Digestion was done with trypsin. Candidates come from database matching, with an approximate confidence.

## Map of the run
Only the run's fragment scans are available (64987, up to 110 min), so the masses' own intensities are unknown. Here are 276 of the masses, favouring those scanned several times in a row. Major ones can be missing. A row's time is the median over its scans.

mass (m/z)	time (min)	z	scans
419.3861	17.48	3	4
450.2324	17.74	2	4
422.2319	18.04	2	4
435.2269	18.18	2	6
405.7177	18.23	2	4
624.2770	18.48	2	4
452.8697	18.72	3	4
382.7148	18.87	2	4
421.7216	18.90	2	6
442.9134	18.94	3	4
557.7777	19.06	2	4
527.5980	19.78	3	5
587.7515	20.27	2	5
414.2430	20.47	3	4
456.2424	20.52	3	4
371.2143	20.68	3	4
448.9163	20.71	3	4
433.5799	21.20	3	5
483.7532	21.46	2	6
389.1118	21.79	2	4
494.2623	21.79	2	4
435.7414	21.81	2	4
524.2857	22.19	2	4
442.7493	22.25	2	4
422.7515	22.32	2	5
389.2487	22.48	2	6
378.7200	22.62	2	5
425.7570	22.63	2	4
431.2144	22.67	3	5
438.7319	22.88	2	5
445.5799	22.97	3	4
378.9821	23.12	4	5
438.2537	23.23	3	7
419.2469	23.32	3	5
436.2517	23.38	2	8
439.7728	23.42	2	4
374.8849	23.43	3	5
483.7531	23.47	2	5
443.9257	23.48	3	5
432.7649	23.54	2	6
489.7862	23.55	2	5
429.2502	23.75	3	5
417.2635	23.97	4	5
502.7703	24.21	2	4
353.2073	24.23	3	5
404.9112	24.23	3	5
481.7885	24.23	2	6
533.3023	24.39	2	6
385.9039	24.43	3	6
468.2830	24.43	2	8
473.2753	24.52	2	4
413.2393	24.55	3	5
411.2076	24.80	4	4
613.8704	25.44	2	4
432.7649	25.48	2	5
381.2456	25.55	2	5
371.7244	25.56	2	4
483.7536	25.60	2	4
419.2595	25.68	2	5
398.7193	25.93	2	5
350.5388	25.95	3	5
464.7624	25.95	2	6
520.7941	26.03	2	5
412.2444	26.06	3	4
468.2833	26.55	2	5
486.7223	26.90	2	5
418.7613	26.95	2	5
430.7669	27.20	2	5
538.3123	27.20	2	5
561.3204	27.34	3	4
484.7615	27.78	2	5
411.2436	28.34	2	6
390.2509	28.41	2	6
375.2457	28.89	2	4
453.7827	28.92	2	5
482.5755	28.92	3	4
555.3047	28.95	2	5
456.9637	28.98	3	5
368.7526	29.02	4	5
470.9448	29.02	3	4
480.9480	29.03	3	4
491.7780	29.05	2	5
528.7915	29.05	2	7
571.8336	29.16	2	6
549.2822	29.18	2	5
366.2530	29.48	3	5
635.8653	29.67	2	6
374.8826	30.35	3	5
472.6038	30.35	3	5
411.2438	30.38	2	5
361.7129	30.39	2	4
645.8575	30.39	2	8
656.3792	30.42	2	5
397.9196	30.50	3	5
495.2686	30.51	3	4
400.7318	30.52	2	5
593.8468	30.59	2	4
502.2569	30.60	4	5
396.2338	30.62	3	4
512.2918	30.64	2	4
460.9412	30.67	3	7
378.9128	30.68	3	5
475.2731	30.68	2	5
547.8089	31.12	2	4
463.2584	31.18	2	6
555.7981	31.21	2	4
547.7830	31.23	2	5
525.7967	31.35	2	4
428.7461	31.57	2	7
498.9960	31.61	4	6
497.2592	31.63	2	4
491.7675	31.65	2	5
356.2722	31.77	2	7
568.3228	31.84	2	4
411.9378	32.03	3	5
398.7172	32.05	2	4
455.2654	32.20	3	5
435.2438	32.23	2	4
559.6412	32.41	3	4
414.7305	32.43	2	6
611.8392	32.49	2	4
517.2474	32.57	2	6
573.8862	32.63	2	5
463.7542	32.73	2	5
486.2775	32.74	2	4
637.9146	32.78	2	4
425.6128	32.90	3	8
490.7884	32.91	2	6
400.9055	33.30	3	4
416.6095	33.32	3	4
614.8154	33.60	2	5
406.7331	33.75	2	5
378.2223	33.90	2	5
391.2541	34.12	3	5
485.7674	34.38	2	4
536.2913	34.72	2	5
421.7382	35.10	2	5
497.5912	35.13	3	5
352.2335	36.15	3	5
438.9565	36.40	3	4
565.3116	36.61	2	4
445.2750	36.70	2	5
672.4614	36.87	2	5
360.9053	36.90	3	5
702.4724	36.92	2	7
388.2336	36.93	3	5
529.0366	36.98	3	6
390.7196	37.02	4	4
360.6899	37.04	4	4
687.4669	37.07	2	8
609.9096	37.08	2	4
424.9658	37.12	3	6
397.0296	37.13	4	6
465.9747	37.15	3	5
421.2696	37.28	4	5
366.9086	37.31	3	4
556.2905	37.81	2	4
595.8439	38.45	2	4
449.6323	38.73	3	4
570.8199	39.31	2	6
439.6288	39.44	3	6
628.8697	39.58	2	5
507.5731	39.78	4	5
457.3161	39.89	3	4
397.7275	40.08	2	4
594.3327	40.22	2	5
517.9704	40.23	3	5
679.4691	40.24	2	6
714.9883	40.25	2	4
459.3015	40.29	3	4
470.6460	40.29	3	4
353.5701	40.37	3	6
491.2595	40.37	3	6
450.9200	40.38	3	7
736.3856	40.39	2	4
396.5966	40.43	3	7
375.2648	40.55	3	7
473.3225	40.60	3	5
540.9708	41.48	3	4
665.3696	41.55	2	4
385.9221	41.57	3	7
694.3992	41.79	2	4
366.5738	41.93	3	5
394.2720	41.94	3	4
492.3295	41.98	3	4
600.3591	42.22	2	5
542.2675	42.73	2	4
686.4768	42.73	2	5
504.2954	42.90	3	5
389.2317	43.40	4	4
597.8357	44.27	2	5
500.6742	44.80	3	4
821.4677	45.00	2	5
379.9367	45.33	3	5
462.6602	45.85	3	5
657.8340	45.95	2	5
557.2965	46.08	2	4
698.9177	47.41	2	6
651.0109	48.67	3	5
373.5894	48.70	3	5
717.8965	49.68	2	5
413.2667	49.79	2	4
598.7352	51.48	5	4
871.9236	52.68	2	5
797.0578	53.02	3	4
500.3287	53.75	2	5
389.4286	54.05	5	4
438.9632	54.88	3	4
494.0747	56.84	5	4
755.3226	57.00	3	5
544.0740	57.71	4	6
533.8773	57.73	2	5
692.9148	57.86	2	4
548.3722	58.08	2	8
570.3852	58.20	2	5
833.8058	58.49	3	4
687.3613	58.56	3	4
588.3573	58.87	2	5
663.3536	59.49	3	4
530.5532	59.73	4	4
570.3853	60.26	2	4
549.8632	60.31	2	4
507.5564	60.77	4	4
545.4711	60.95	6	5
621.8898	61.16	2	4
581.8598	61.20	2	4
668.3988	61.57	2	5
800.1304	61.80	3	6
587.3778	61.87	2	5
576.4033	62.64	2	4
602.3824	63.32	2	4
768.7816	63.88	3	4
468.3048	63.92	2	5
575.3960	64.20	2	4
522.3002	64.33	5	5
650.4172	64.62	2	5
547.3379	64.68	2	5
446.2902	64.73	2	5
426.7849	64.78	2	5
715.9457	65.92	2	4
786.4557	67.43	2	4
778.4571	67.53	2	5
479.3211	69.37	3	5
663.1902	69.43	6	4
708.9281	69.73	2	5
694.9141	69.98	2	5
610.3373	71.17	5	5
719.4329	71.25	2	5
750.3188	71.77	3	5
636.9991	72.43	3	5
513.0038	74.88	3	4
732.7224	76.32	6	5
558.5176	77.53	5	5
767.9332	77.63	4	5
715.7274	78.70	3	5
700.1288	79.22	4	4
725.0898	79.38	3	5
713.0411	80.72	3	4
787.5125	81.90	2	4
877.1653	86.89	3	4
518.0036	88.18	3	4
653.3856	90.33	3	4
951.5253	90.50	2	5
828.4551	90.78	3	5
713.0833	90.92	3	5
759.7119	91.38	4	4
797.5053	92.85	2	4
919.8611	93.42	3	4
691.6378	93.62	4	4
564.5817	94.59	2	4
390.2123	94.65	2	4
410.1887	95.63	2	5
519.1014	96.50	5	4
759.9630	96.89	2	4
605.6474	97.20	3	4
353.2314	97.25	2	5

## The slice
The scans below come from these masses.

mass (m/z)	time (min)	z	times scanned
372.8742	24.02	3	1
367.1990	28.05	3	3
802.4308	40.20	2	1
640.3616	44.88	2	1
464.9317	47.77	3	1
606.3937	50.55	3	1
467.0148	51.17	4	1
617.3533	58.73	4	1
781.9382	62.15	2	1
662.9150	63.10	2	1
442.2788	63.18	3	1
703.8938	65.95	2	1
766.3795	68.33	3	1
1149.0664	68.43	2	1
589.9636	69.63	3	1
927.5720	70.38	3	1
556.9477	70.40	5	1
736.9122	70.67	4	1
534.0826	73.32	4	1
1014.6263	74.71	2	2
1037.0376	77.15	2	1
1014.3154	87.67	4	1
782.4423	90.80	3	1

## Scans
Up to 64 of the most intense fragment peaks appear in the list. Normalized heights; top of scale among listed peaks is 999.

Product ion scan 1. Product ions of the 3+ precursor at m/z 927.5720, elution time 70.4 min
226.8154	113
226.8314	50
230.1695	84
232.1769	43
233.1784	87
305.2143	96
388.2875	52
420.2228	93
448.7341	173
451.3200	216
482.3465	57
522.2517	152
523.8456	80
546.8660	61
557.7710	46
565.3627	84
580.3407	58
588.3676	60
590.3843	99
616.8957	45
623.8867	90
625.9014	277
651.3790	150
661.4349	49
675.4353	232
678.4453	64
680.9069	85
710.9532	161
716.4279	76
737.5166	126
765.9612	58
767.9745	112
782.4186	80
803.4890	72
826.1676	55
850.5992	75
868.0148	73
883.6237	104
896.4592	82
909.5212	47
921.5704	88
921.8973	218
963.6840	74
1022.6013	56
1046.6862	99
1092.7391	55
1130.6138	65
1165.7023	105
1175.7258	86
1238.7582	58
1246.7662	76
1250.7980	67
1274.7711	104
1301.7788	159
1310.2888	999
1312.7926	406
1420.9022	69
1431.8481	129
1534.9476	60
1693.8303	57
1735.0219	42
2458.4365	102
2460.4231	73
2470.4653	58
Sequence: [TMTpro]-K[TMTpro]LIESAVANAEYK[TMTpro]K[TMTpro]
ID confidence: 0.99
What each peak is: 451.3200 y1+ | 883.6237 y2+ | 1046.6862 y3+ | 523.8456 y3++ | 1175.7258 y4+ | 588.3676 y4++ | 1246.7662 y5+ | 623.8867 y5++ | 680.9069 y6++ | 1431.8481 y7+ | 716.4279 y7++ | 765.9612 y8++ | 909.5212 y11++ | 1022.6013 y13++ | 737.5166 b1+ | 850.5992 b2+ | 963.6840 b3+ | 482.3465 b3++ | 546.8660 b4++ | 590.3843 b5++ | 1250.7980 b6+ | 625.9014 b6++ | 675.4353 b7++ | 1420.9022 b8+ | 710.9532 b8++ | 1534.9476 b9+ | 767.9745 b9++ | 803.4890 b10++ | 1735.0219 b11+ | 868.0148 b11++ | 1165.7023 b13++ | 616.8957 b6-H2O++ | 921.5704 p-H2O+++ | 921.8973 p-NH3+++ | 305.2143 whole tag
Apparently also in the isolation window: [TMTpro]-GAFAMGGM[Oxidation]AAFIPSK[TMTpro]DEEHNNQVLNK[TMTpro], charge 4, m/z 926.99; its peaks: 565.3627 y2+ | 580.3407 b3+ | 651.3790 b4+ | 678.4453 y3+ | 782.4186 b5+ | 896.4592 b7+

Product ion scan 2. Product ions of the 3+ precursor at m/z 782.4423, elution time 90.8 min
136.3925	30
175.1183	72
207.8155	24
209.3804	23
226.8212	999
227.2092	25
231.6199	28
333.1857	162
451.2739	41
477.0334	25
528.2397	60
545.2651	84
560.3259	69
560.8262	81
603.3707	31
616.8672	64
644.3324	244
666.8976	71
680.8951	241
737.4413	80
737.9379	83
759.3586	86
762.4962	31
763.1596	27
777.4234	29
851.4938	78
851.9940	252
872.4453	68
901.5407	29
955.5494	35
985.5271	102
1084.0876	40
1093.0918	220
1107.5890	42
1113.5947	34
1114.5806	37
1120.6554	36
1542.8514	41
Sequence: [TMTpro]-TRPLEAFIQLLDVPDSAR
ID confidence: 0.99
What each peak is: 175.1183 y1+ | 333.1857 y3+ | 545.2651 y5+ | 644.3324 y6+ | 759.3586 y7+ | 872.4453 y8+ | 985.5271 y9+ | 1113.5947 y10+ | 901.5407 b5+ | 451.2739 b5++ | 560.3259 b7++ | 616.8672 b8++ | 680.8951 b9++ | 737.4413 b10++ | 851.4938 b12++ | 528.2397 y5-NH3+ | 955.5494 b6-NH3+ | 560.8262 b7++ 13C | 737.9379 b10++ 13C

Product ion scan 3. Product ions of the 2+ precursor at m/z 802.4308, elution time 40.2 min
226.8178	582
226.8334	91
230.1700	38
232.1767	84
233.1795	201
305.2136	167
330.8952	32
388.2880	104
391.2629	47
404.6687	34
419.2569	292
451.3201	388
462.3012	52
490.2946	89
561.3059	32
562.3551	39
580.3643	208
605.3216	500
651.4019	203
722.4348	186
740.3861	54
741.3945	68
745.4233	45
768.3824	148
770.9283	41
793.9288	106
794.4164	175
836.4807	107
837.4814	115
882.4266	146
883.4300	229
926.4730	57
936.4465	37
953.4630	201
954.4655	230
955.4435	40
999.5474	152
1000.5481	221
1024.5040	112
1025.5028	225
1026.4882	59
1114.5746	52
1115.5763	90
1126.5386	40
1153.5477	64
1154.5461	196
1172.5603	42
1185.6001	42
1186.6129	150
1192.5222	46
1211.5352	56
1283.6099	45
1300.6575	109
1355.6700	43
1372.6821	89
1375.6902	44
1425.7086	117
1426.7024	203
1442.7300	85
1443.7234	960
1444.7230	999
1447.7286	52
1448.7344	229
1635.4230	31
Sequence: [TMTpro]-NADYNAAEK[TMTpro]
ID confidence: 0.99
What each peak is: 451.3201 y1+ | 580.3643 y2+ | 651.4019 y3+ | 722.4348 y4+ | 836.4807 y5+ | 999.5474 y6+ | 1114.5746 y7+ | 1185.6001 y8+ | 419.2569 b1+ | 490.2946 b2+ | 605.3216 b3+ | 768.3824 b4+ | 882.4266 b5+ | 953.4630 b6+ | 1024.5040 b7+ | 1153.5477 b8+ | 562.3551 y2-H2O+ | 936.4465 b6-NH3+ | 391.2629 a1+ | 462.3012 a2+ | 740.3861 a4+ | 793.9288 p-NH3++ | 305.2136 whole tag | 837.4814 y5+ 13C | 954.4655 b6+ 13C

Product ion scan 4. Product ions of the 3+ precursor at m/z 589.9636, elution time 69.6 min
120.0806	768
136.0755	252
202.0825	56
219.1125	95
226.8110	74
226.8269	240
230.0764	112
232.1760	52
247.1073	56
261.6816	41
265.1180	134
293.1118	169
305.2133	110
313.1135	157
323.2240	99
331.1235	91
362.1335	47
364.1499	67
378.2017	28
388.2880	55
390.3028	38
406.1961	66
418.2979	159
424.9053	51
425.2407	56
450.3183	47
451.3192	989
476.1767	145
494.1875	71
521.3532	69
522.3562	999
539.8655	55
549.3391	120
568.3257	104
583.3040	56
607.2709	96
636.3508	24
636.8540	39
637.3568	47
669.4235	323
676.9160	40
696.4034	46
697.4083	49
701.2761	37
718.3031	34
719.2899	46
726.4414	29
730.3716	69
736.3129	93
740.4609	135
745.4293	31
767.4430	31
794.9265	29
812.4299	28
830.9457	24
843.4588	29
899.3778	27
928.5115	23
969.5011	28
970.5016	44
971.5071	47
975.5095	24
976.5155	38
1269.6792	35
Sequence: NDTYLEYEAFAK[TMTpro]
ID confidence: 0.99
What each peak is: 451.3192 y1+ | 522.3562 y2+ | 261.6816 y2++ | 669.4235 y3+ | 740.4609 y4+ | 230.0764 b2+ | 331.1235 b3+ | 494.1875 b4+ | 607.2709 b5+ | 736.3129 b6+ | 899.3778 b7+ | 313.1135 b3-H2O+ | 476.1767 b4-H2O+ | 718.3031 b6-H2O+ | 719.2899 b6-NH3+ | 202.0825 a2+ | 219.1125 int(AF) | 247.1073 int(TY-H2O) | 265.1180 int(TY) | 293.1118 int(EY) | 364.1499 int(YEA) | 378.2017 int(TYL) | 406.1961 int(YLE) | 120.0806 imm(F) | 136.0755 imm(Y) | 305.2133 whole tag

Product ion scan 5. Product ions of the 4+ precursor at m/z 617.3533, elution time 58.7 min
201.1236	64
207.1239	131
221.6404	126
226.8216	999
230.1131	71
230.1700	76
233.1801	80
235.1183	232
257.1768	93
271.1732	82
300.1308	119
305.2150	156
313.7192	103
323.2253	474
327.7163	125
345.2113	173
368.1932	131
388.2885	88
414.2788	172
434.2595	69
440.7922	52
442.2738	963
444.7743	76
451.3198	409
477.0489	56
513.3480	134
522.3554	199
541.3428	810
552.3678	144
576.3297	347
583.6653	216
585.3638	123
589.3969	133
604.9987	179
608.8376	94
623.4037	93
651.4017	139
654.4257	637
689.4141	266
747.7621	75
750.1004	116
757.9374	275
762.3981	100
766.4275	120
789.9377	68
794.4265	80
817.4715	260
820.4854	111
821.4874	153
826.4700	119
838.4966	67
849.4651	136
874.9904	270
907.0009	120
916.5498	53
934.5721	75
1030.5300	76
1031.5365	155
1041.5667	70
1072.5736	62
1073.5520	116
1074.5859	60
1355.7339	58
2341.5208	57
Sequence: [TMTpro]-HLVLAAMESEFAELVAK[TMTpro]
ID confidence: 0.50
What each peak is: 451.3198 y1+ | 522.3554 y2+ | 442.2738 b1+ | 221.6404 b1++ | 654.4257 b3+ | 327.7163 b3++ | 576.3297 b8-H2O++ | 414.2788 a1+ | 305.2150 whole tag

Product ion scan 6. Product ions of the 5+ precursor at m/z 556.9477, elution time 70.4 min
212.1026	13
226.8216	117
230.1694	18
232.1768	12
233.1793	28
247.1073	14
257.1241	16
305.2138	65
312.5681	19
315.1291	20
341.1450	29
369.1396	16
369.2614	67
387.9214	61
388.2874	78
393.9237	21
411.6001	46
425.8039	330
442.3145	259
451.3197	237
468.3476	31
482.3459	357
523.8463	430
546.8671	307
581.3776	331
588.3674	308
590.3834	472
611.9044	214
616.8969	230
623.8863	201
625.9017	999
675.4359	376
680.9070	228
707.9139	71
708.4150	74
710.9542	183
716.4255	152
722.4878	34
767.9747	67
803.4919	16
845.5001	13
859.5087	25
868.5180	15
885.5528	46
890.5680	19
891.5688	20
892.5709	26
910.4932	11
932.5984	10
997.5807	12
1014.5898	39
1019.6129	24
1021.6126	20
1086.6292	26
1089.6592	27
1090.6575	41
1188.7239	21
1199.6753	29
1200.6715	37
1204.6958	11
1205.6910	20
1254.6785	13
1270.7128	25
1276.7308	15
The same neutral mass as scan 1, at another charge and at about the same time. The peaks in common include that scan's b9++, b10++, y1+, y3++, y4++, y5++, y6++ and y7++.
Sequence: [TMTpro]-K[TMTpro]LIESAVANAEYK[TMTpro]K[TMTpro]
ID confidence: 0.99
What each peak is: 451.3197 y1+ | 442.3145 y2++ | 523.8463 y3++ | 588.3674 y4++ | 623.8863 y5++ | 680.9070 y6++ | 716.4255 y7++ | 369.2614 b1++ | 425.8039 b2++ | 482.3459 b3++ | 546.8671 b4++ | 590.3834 b5++ | 625.9017 b6++ | 675.4359 b7++ | 710.9542 b8++ | 767.9747 b9++ | 803.4919 b10++ | 707.9139 y7-NH3++ | 581.3776 b5-H2O++ | 616.8969 b6-H2O++ | 859.5087 b11-NH3++ | 257.1241 int(ANA) | 315.1291 int(NAE) | 305.2138 whole tag | 708.4150 y7-NH3++ 13C

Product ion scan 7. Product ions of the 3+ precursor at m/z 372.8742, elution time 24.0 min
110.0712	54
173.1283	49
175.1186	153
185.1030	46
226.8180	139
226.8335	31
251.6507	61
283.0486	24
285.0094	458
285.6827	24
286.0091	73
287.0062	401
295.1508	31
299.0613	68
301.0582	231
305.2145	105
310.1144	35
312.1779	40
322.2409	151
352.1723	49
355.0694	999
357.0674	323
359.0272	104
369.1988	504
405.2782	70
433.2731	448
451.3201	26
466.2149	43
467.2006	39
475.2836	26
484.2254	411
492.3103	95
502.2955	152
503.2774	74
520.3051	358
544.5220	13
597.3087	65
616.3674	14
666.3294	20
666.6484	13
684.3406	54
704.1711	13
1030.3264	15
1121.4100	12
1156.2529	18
Sequence: [TMTpro]-QSLDGHR
ID confidence: 0.99
What each peak is: 175.1186 y1+ | 312.1779 y2+ | 369.1988 y3+ | 185.1030 y3++ | 484.2254 y4+ | 597.3087 y5+ | 684.3406 y6+ | 433.2731 b1+ | 520.3051 b2+ | 295.1508 y2-NH3+ | 352.1723 y3-NH3+ | 466.2149 y4-H2O+ | 467.2006 y4-NH3+ | 666.3294 y6-H2O+ | 502.2955 b2-H2O+ | 503.2774 b2-NH3+ | 616.3674 b3-NH3+ | 405.2782 a1+ | 492.3103 a2+ | 310.1144 int(DGH) | 110.0712 imm(H) | 305.2145 whole tag

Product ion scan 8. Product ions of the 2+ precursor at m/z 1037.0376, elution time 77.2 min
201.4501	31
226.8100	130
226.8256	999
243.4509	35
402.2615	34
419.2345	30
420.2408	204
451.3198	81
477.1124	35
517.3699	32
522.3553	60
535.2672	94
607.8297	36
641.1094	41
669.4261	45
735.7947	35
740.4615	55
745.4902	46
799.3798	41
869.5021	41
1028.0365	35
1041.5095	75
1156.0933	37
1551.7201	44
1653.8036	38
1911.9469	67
Relative to scan 4, the neutral mass is about 305.19 Da heavier. Shared peaks include that scan's y1+, y2+, y3+ and y4+. Shifted by that mass: that scan's b2+ to 535.2672, b4+ to 799.3798, b6+ to 1041.5095.
Sequence: [TMTpro]-N[Deamidated]DTYLEYEAFAK[TMTpro]
ID confidence: 0.99
What each peak is: 451.3198 y1+ | 522.3553 y2+ | 669.4261 y3+ | 740.4615 y4+ | 869.5021 y5+ | 420.2408 b1+ | 535.2672 b2+ | 799.3798 b4+ | 1041.5095 b6+ | 1551.7201 b10+ | 1028.0365 p-H2O++

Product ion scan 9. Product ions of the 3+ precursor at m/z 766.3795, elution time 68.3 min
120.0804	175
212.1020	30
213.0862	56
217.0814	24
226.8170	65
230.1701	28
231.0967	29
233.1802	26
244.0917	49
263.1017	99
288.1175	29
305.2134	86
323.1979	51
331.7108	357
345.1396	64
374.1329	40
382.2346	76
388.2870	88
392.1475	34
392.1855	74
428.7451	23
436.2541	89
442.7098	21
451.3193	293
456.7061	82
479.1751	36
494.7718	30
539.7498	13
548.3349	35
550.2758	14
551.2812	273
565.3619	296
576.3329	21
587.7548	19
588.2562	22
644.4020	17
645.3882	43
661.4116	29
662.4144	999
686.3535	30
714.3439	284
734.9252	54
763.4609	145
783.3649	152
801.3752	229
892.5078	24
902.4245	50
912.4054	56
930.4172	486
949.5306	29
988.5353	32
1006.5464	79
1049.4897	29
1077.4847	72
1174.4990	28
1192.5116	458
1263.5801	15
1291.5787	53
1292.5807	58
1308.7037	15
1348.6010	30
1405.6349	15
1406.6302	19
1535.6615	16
Sequence: [TMTpro]-MDYSEFDVGGETPNK[TMTpro]
ID confidence: 0.99
What each peak is: 451.3193 y1+ | 565.3619 y2+ | 662.4144 y3+ | 331.7108 y3++ | 763.4609 y4+ | 382.2346 y4++ | 892.5078 y5+ | 949.5306 y6+ | 1006.5464 y7+ | 436.2541 b1+ | 551.2812 b2+ | 714.3439 b3+ | 801.3752 b4+ | 930.4172 b5+ | 1077.4847 b6+ | 1192.5116 b7+ | 1291.5787 b8+ | 1348.6010 b9+ | 1405.6349 b10+ | 548.3349 y2-NH3+ | 644.4020 y3-H2O+ | 645.3882 y3-NH3+ | 323.1979 y3-NH3++ | 988.5353 y7-H2O+ | 494.7718 y7-H2O++ | 783.3649 b4-H2O+ | 912.4054 b5-H2O+ | 1174.4990 b7-H2O+ | 686.3535 a3+ | 902.4245 a5+ | 1049.4897 a6+ | 1263.5801 a8+ | 212.1020 int(PN) | 213.0862 int(ET-H2O) | 217.0814 int(SE) | 231.0967 int(ET) | 244.0917 int(GGE) | 263.1017 int(FD) | 288.1175 int(GET) | 345.1396 int(GGET) | 374.1329 int(EFD-H2O) | 392.1475 int(EFD) | 479.1751 int(SEFD) | 120.0804 imm(F) | 305.2134 whole tag | 1292.5807 b8+ 13C | 1406.6302 b10+ 13C

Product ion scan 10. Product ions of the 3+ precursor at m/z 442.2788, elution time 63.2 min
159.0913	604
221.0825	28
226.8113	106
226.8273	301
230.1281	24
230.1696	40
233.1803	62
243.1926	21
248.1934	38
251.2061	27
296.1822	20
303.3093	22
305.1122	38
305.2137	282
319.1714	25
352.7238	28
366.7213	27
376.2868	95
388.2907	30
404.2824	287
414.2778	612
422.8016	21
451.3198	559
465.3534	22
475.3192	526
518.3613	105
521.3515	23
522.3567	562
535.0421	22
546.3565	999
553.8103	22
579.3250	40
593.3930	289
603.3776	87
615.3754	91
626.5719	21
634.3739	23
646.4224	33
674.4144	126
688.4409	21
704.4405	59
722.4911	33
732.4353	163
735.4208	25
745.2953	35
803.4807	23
Sequence: [TMTpro]-VAAWAAK[TMTpro]
ID confidence: 0.99
What each peak is: 451.3198 y1+ | 522.3567 y2+ | 593.3930 y3+ | 404.2824 b1+ | 475.3192 b2+ | 546.3565 b3+ | 732.4353 b4+ | 376.2868 a1+ | 518.3613 a3+ | 704.4405 a4+ | 159.0913 imm(W) | 305.2137 whole tag

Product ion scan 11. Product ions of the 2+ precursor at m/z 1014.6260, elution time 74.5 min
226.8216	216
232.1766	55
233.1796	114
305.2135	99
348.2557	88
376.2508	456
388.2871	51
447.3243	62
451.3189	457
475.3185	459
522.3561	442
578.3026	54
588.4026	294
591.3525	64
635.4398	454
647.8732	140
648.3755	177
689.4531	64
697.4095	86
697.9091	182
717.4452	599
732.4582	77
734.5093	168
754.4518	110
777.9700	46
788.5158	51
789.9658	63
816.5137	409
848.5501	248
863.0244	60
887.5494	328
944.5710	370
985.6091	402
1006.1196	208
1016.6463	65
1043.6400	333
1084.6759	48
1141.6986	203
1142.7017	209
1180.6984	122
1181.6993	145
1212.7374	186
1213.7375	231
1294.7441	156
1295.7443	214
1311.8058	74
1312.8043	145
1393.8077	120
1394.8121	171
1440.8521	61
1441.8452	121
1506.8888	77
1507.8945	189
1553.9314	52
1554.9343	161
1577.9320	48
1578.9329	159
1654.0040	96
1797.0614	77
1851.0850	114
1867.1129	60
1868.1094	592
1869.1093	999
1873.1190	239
Sequence: [TMTpro]-AVLEVAGVHNVLAK[TMTpro]
ID confidence: 0.99
What each peak is: 451.3189 y1+ | 522.3561 y2+ | 635.4398 y3+ | 734.5093 y4+ | 848.5501 y5+ | 985.6091 y6+ | 1084.6759 y7+ | 1141.6986 y8+ | 1212.7374 y9+ | 1311.8058 y10+ | 1440.8521 y11+ | 1553.9314 y12+ | 376.2508 b1+ | 475.3185 b2+ | 588.4026 b3+ | 717.4452 b4+ | 816.5137 b5+ | 887.5494 b6+ | 944.5710 b7+ | 1043.6400 b8+ | 1180.6984 b9+ | 1294.7441 b10+ | 647.8732 b10++ | 1393.8077 b11+ | 697.4095 b11++ | 1506.8888 b12+ | 1577.9320 b13+ | 348.2557 a1+ | 447.3243 a2+ | 689.4531 a4+ | 788.5158 a5+ | 1006.1196 p-NH3++ | 305.2135 whole tag | 648.3755 b10++ 13C | 1142.7017 y8+ 13C | 1181.6993 b9+ 13C | 1213.7375 y9+ 13C | 1295.7443 b10+ 13C | 1394.8121 b11+ 13C

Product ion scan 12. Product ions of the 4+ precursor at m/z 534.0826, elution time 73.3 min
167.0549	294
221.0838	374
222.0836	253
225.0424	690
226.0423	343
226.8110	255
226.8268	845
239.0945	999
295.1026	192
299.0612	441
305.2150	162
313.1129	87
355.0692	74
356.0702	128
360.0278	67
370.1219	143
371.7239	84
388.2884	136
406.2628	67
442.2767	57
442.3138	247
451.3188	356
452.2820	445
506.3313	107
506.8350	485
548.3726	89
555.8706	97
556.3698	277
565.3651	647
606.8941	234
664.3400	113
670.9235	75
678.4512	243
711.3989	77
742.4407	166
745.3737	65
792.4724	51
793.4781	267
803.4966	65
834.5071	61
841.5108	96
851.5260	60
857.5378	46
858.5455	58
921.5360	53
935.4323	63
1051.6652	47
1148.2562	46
Sequence: [TMTpro]-FLLDQTVEK[TMTpro]K[TMTpro]
ID confidence: 0.99
What each peak is: 451.3188 y1+ | 442.3138 y2++ | 506.8350 y3++ | 556.3698 y4++ | 606.8941 y5++ | 670.9235 y6++ | 452.2820 b1+ | 565.3651 b2+ | 678.4512 b3+ | 793.4781 b4+ | 921.5360 b5+ | 305.2150 whole tag

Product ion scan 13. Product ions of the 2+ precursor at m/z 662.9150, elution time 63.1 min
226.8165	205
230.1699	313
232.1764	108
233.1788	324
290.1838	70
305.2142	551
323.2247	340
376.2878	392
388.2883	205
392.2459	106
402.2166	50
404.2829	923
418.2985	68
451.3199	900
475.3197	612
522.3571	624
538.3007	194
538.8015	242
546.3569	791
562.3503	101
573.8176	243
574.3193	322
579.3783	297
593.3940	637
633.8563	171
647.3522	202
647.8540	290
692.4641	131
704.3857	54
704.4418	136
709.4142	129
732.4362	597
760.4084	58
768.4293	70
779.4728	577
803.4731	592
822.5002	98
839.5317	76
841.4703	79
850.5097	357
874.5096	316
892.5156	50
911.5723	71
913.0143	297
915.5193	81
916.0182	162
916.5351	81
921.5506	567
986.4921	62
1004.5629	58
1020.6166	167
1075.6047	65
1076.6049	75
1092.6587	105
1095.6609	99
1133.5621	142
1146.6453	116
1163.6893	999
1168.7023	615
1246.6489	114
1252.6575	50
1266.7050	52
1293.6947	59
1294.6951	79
The same neutral mass as scan 10, in a different charge state and at about the same time. Recurring here: that scan's b1+, b2+, b3+, b4+, y1+, y2+ and y3+.
Sequence: [TMTpro]-VAAWAAK[TMTpro]
ID confidence: 0.99
What each peak is: 451.3199 y1+ | 522.3571 y2+ | 593.3940 y3+ | 779.4728 y4+ | 850.5097 y5+ | 921.5506 y6+ | 404.2829 b1+ | 475.3197 b2+ | 546.3569 b3+ | 732.4362 b4+ | 803.4731 b5+ | 874.5096 b6+ | 376.2878 a1+ | 704.4418 a4+ | 305.2142 whole tag

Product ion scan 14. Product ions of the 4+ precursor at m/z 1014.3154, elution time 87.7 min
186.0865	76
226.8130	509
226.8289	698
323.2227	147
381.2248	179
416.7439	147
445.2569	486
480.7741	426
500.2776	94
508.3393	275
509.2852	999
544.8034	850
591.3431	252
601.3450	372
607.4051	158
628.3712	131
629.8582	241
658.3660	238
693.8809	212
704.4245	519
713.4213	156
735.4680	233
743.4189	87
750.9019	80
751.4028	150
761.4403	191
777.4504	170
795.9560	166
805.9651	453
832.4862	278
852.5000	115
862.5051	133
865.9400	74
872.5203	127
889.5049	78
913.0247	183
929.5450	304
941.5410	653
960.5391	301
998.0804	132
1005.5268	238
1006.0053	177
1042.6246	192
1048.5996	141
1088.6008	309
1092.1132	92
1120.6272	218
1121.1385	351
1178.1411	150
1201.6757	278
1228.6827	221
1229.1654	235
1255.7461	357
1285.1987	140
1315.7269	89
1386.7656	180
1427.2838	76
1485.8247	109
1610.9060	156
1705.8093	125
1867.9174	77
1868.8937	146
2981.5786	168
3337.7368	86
Sequence: [TMTpro]-NTAIGAGAGALGGAVLTDGSTLGTLGGAAVGGVIGHQVGK[TMTpro]
ID confidence: 0.99
What each peak is: 508.3393 y2+ | 607.4051 y3+ | 735.4680 y4+ | 872.5203 y5+ | 929.5450 y6+ | 1042.6246 y7+ | 1255.7461 y10+ | 628.3712 y10++ | 713.4213 y12++ | 777.4504 y14++ | 1610.9060 y15+ | 805.9651 y15++ | 862.5051 y16++ | 913.0247 y17++ | 941.5410 y18++ | 998.0804 y19++ | 1048.5996 y20++ | 1092.1132 y21++ | 1120.6272 y22++ | 1178.1411 y23++ | 1228.6827 y24++ | 1285.1987 y25++ | 1427.2838 y29++ | 591.3431 b3+ | 704.4245 b4+ | 761.4403 b5+ | 832.4862 b6+ | 889.5049 b7+ | 960.5391 b8+ | 1088.6008 b10+ | 1201.6757 b11+ | 1315.7269 b13+ | 1386.7656 b14+ | 1485.8247 b15+ | 743.4189 b5-H2O+ | 186.0865 int(GAG) | 1121.1385 y22++ 13C

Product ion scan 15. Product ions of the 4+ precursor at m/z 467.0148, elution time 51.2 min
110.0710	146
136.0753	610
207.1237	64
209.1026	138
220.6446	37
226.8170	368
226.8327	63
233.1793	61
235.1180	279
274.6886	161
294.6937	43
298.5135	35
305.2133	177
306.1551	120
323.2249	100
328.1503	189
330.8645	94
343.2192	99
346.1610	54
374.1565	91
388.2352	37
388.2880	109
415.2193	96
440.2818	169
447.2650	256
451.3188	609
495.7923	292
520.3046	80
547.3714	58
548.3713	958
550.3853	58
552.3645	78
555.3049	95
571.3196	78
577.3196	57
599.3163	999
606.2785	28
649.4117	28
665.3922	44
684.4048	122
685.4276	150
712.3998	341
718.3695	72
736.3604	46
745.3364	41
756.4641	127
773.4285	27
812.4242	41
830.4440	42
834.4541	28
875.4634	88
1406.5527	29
Sequence: [TMTpro]-YMIYPHAHPK[TMTpro]
ID confidence: 0.99
What each peak is: 451.3188 y1+ | 548.3713 y2+ | 274.6886 y2++ | 685.4276 y3+ | 343.2192 y3++ | 756.4641 y4+ | 447.2650 y5++ | 298.5135 y5+++ | 495.7923 y6++ | 330.8645 y6+++ | 577.3196 y7++ | 599.3163 b2+ | 712.3998 b3+ | 875.4634 b4+ | 440.2818 a1+ | 571.3196 a2+ | 684.4048 a3+ | 207.1237 int(PH-CO) | 209.1026 int(HA) | 235.1180 int(PH) | 306.1551 int(PHA) | 346.1610 int(HAH) | 110.0710 imm(H) | 136.0753 imm(Y) | 305.2133 whole tag

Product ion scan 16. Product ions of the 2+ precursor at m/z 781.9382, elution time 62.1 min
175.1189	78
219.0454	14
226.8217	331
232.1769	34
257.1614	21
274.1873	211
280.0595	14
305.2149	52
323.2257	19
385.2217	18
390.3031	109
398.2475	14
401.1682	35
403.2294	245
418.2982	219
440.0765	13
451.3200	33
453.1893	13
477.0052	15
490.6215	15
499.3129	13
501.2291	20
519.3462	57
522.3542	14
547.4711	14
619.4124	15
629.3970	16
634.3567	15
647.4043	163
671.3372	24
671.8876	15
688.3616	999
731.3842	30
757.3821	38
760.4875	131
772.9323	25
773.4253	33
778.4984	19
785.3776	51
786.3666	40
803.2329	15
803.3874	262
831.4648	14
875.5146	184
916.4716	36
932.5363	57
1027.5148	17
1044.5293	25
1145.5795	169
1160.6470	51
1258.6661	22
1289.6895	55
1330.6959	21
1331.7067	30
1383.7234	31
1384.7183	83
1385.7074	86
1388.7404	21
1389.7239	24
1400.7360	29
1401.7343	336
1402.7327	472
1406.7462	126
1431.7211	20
Sequence: [TMTpro]-ITQIN[Deamidated]GIDEVR
ID confidence: 0.99
What each peak is: 175.1189 y1+ | 274.1873 y2+ | 403.2294 y3+ | 688.3616 y6+ | 803.3874 y7+ | 916.4716 y8+ | 1044.5293 y9+ | 1145.5795 y10+ | 418.2982 b1+ | 519.3462 b2+ | 647.4043 b3+ | 760.4875 b4+ | 875.5146 b5+ | 932.5363 b6+ | 1160.6470 b8+ | 1289.6895 b9+ | 257.1614 y2-NH3+ | 385.2217 y3-H2O+ | 501.2291 y4-NH3+ | 671.3372 y6-NH3+ | 785.3776 y7-H2O+ | 786.3666 y7-NH3+ | 629.3970 b3-H2O+ | 390.3031 a1+ | 619.4124 a3+ | 772.9323 p-H2O++ | 773.4253 p-NH3++ | 401.1682 int(N[Deamidated]GID) | 305.2149 whole tag

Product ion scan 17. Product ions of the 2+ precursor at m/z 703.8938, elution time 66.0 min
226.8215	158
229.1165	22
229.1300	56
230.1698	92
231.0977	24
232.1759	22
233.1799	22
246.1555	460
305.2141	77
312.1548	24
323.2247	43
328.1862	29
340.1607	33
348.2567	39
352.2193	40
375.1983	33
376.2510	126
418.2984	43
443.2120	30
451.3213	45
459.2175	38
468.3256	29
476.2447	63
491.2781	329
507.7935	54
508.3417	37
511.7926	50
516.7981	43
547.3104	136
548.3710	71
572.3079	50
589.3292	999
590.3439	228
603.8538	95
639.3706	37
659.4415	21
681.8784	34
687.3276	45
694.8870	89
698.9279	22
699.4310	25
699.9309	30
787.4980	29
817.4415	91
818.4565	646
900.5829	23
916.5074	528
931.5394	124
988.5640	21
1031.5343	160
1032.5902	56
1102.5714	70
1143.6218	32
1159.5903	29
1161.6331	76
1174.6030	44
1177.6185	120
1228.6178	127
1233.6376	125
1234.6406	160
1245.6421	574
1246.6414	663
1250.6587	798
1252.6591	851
Sequence: [TMTpro]-ADVLDITEAR
ID confidence: 0.99
What each peak is: 246.1555 y2+ | 375.1983 y3+ | 476.2447 y4+ | 589.3292 y5+ | 817.4415 y7+ | 916.5074 y8+ | 1031.5343 y9+ | 376.2510 b1+ | 491.2781 b2+ | 590.3439 b3+ | 818.4565 b5+ | 931.5394 b6+ | 1032.5902 b7+ | 1161.6331 b8+ | 229.1300 y2-NH3+ | 459.2175 y4-NH3+ | 572.3079 y5-NH3+ | 687.3276 y6-NH3+ | 1143.6218 b8-H2O+ | 348.2567 a1+ | 694.8870 p-H2O++ | 229.1165 int(LD) | 231.0977 int(TE) | 328.1862 int(DVL) | 443.2120 int(DVLD) | 305.2141 whole tag

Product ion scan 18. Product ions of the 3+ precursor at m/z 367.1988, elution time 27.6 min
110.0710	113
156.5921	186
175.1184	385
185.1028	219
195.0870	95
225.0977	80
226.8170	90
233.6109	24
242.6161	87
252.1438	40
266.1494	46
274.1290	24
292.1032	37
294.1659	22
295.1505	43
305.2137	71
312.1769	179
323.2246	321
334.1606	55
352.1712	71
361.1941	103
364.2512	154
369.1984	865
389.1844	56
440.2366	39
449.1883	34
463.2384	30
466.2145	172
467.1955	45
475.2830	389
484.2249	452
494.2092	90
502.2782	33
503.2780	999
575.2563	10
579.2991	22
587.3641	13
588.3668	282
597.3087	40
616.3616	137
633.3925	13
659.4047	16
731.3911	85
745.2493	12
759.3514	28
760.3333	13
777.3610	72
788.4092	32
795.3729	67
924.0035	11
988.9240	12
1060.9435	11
Compared with scan 7, this peptide measures about 17.03 Da lighter. Shared peaks include scan 7's y1+, y2+, y3+, y3++, y4+ and y5+. Moved by the same mass: that scan's b2+ to 503.2780.
Sequence: [TMTpro]-Q[Ammonia-loss]SLDGHR
ID confidence: 0.65
What each peak is: 175.1184 y1+ | 312.1769 y2+ | 156.5921 y2++ | 369.1984 y3+ | 185.1028 y3++ | 484.2249 y4+ | 242.6161 y4++ | 597.3087 y5+ | 503.2780 b2+ | 616.3616 b3+ | 731.3911 b4+ | 788.4092 b5+ | 463.2384 b6++ | 294.1659 y2-H2O+ | 295.1505 y2-NH3+ | 352.1712 y3-NH3+ | 466.2145 y4-H2O+ | 467.1955 y4-NH3+ | 233.6109 y4-H2O++ | 579.2991 y5-H2O+ | 334.1606 y6-NH3++ | 475.2830 a2+ | 588.3668 a3+ | 361.1941 p-H2O+++ | 195.0870 int(GH) | 110.0710 imm(H) | 305.2137 whole tag

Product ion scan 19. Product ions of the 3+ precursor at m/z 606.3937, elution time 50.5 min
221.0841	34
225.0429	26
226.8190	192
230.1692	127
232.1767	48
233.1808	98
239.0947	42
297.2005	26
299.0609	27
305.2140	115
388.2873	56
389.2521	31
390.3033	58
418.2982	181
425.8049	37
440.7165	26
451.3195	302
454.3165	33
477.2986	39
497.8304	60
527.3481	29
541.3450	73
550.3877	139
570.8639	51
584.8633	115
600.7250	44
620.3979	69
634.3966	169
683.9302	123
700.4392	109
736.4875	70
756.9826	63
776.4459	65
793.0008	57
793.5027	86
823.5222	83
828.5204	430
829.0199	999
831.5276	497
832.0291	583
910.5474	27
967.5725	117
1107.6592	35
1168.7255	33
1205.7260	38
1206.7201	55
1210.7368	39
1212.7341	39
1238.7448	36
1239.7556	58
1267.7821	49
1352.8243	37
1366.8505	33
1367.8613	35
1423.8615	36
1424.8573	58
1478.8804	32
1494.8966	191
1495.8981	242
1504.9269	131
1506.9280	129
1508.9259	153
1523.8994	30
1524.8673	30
Sequence: [TMTpro]-IK[TMTpro]GSSSVVK[TMTpro]
ID confidence: 0.99
What each peak is: 451.3195 y1+ | 550.3877 y2+ | 736.4875 y4+ | 823.5222 y5+ | 910.5474 y6+ | 967.5725 y7+ | 700.4392 y8++ | 418.2982 b1+ | 425.8049 b2++ | 454.3165 b3++ | 497.8304 b4++ | 541.3450 b5++ | 1168.7255 b6+ | 584.8633 b6++ | 1267.7821 b7+ | 634.3966 b7++ | 1366.8505 b8+ | 683.9302 b8++ | 390.3033 a1+ | 600.7250 p-NH3+++ | 305.2140 whole tag | 1367.8613 b8+ 13C

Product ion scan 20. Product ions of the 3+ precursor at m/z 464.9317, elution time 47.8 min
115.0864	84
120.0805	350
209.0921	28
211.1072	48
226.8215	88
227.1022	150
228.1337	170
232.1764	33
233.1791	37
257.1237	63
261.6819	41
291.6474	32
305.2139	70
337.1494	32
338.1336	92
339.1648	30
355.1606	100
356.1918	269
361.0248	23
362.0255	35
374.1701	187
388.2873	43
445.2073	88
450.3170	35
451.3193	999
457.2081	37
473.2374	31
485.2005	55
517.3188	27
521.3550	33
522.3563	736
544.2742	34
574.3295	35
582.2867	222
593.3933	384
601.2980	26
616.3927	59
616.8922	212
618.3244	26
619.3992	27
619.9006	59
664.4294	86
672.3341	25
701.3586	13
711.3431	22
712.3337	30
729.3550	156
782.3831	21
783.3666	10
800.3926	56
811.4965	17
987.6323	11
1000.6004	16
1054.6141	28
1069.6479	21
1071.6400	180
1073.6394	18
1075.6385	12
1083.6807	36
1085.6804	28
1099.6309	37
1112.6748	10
Sequence: VQQPEFAAAK[TMTpro]
ID confidence: 0.99
What each peak is: 451.3193 y1+ | 522.3563 y2+ | 261.6819 y2++ | 593.3933 y3+ | 664.4294 y4+ | 811.4965 y5+ | 228.1337 b2+ | 356.1918 b3+ | 582.2867 b5+ | 729.3550 b6+ | 800.3926 b7+ | 574.3295 y8-H2O++ | 211.1072 b2-NH3+ | 339.1648 b3-NH3+ | 711.3431 b6-H2O+ | 712.3337 b6-NH3+ | 782.3831 b7-H2O+ | 783.3666 b7-NH3+ | 701.3586 a6+ | 209.0921 int(PE-H2O) | 227.1022 int(PE) | 257.1237 int(QQ) | 337.1494 int(QPE-H2O) | 355.1606 int(QPE) | 374.1701 int(PEF) | 445.2073 int(PEFA) | 120.0805 imm(F) | 305.2139 whole tag

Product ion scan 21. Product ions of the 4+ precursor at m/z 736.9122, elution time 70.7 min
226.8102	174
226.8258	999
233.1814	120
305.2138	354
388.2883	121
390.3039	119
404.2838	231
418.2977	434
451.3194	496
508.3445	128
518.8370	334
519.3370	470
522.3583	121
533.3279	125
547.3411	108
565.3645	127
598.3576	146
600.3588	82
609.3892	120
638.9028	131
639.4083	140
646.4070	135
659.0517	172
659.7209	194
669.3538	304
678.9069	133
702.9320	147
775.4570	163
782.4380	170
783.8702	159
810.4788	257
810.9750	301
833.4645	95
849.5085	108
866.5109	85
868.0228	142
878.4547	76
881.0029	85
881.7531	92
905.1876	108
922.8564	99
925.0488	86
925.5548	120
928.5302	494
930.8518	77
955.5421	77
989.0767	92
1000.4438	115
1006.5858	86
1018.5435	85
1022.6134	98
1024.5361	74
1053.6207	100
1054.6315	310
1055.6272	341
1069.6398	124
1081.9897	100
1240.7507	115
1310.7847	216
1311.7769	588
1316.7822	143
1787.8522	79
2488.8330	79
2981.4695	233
Sequence: [TMTpro]-DLIENEQTLDLK[TMTpro]ADETGK[TMTpro]
ID confidence: 0.90
What each peak is: 451.3194 y1+ | 508.3445 y2+ | 609.3892 y3+ | 678.9069 y7++ | 849.5085 y10++ | 600.3588 y11+++ | 533.3279 b2+ | 646.4070 b3+ | 775.4570 b4+ | 1018.5435 b6+ | 955.5421 y12-NH3++ | 305.2138 whole tag

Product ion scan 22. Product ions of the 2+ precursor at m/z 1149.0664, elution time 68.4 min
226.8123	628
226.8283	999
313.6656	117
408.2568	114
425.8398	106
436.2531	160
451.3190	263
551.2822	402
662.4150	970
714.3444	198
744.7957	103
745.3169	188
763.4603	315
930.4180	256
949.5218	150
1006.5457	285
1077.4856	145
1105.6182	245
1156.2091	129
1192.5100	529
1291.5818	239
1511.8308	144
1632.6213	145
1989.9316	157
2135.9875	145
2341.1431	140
Same neutral mass as scan 9, in a different charge state and at about the same time. Shared peaks include scan 9's b6+, b7+, b8+, y1+, y3+, y4+, y6+ and y7+.
Sequence: [TMTpro]-MDYSEFDVGGETPNK[TMTpro]
ID confidence: 0.99
What each peak is: 451.3190 y1+ | 662.4150 y3+ | 763.4603 y4+ | 949.5218 y6+ | 1006.5457 y7+ | 1105.6182 y8+ | 436.2531 b1+ | 551.2822 b2+ | 714.3444 b3+ | 930.4180 b5+ | 1077.4856 b6+ | 1192.5100 b7+ | 1291.5818 b8+ | 408.2568 a1+

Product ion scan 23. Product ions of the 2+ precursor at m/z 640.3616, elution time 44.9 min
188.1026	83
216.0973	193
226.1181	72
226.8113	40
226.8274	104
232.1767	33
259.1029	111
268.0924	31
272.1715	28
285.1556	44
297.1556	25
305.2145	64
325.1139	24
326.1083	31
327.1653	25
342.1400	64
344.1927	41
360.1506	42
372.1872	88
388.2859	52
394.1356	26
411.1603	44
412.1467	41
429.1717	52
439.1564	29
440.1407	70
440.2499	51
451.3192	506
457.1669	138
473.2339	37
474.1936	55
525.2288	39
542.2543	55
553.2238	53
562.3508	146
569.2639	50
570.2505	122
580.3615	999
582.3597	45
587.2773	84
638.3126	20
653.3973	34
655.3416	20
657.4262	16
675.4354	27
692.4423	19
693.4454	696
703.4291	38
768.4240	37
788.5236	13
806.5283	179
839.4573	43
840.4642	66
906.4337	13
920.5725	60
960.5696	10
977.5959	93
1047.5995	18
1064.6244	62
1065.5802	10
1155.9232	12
Sequence: NTSGNLIEK[TMTpro]
ID confidence: 0.99
What each peak is: 451.3192 y1+ | 580.3615 y2+ | 693.4454 y3+ | 806.5283 y4+ | 920.5725 y5+ | 977.5959 y6+ | 1064.6244 y7+ | 216.0973 b2+ | 360.1506 b4+ | 474.1936 b5+ | 587.2773 b6+ | 562.3508 y2-H2O+ | 675.4354 y3-H2O+ | 788.5236 y4-H2O+ | 960.5696 y6-NH3+ | 1047.5995 y7-NH3+ | 342.1400 b4-H2O+ | 457.1669 b5-NH3+ | 569.2639 b6-H2O+ | 570.2505 b6-NH3+ | 188.1026 a2+ | 259.1029 int(SGN) | 285.1556 int(GNL) | 372.1872 int(SGNL) | 305.2145 whole tag

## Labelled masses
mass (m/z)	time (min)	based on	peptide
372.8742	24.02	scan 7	[TMTpro]-QSLDGHR
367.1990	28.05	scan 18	[TMTpro]-Q[Ammonia-loss]SLDGHR (uncertain)
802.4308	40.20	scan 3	[TMTpro]-NADYNAAEK[TMTpro]
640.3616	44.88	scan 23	NTSGNLIEK[TMTpro]
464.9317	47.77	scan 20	VQQPEFAAAK[TMTpro]
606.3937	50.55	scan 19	[TMTpro]-IK[TMTpro]GSSSVVK[TMTpro]
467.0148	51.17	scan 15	[TMTpro]-YMIYPHAHPK[TMTpro]
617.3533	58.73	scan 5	[TMTpro]-HLVLAAMESEFAELVAK[TMTpro] (uncertain)
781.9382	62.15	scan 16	[TMTpro]-ITQIN[Deamidated]GIDEVR
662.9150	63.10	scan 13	[TMTpro]-VAAWAAK[TMTpro]
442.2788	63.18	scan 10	[TMTpro]-VAAWAAK[TMTpro]
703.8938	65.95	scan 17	[TMTpro]-ADVLDITEAR
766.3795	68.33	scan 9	[TMTpro]-MDYSEFDVGGETPNK[TMTpro]
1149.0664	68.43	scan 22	[TMTpro]-MDYSEFDVGGETPNK[TMTpro]
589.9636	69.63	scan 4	NDTYLEYEAFAK[TMTpro]
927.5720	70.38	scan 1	[TMTpro]-K[TMTpro]LIESAVANAEYK[TMTpro]K[TMTpro]
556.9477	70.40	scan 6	[TMTpro]-K[TMTpro]LIESAVANAEYK[TMTpro]K[TMTpro]
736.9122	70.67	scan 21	[TMTpro]-DLIENEQTLDLK[TMTpro]ADETGK[TMTpro]
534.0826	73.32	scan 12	[TMTpro]-FLLDQTVEK[TMTpro]K[TMTpro]
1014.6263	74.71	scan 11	[TMTpro]-AVLEVAGVHNVLAK[TMTpro]
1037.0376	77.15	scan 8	[TMTpro]-N[Deamidated]DTYLEYEAFAK[TMTpro]
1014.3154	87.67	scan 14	[TMTpro]-NTAIGAGAGALGGAVLTDGSTLGTLGGAAVGGVIGHQVGK[TMTpro]
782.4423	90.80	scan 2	[TMTpro]-TRPLEAFIQLLDVPDSAR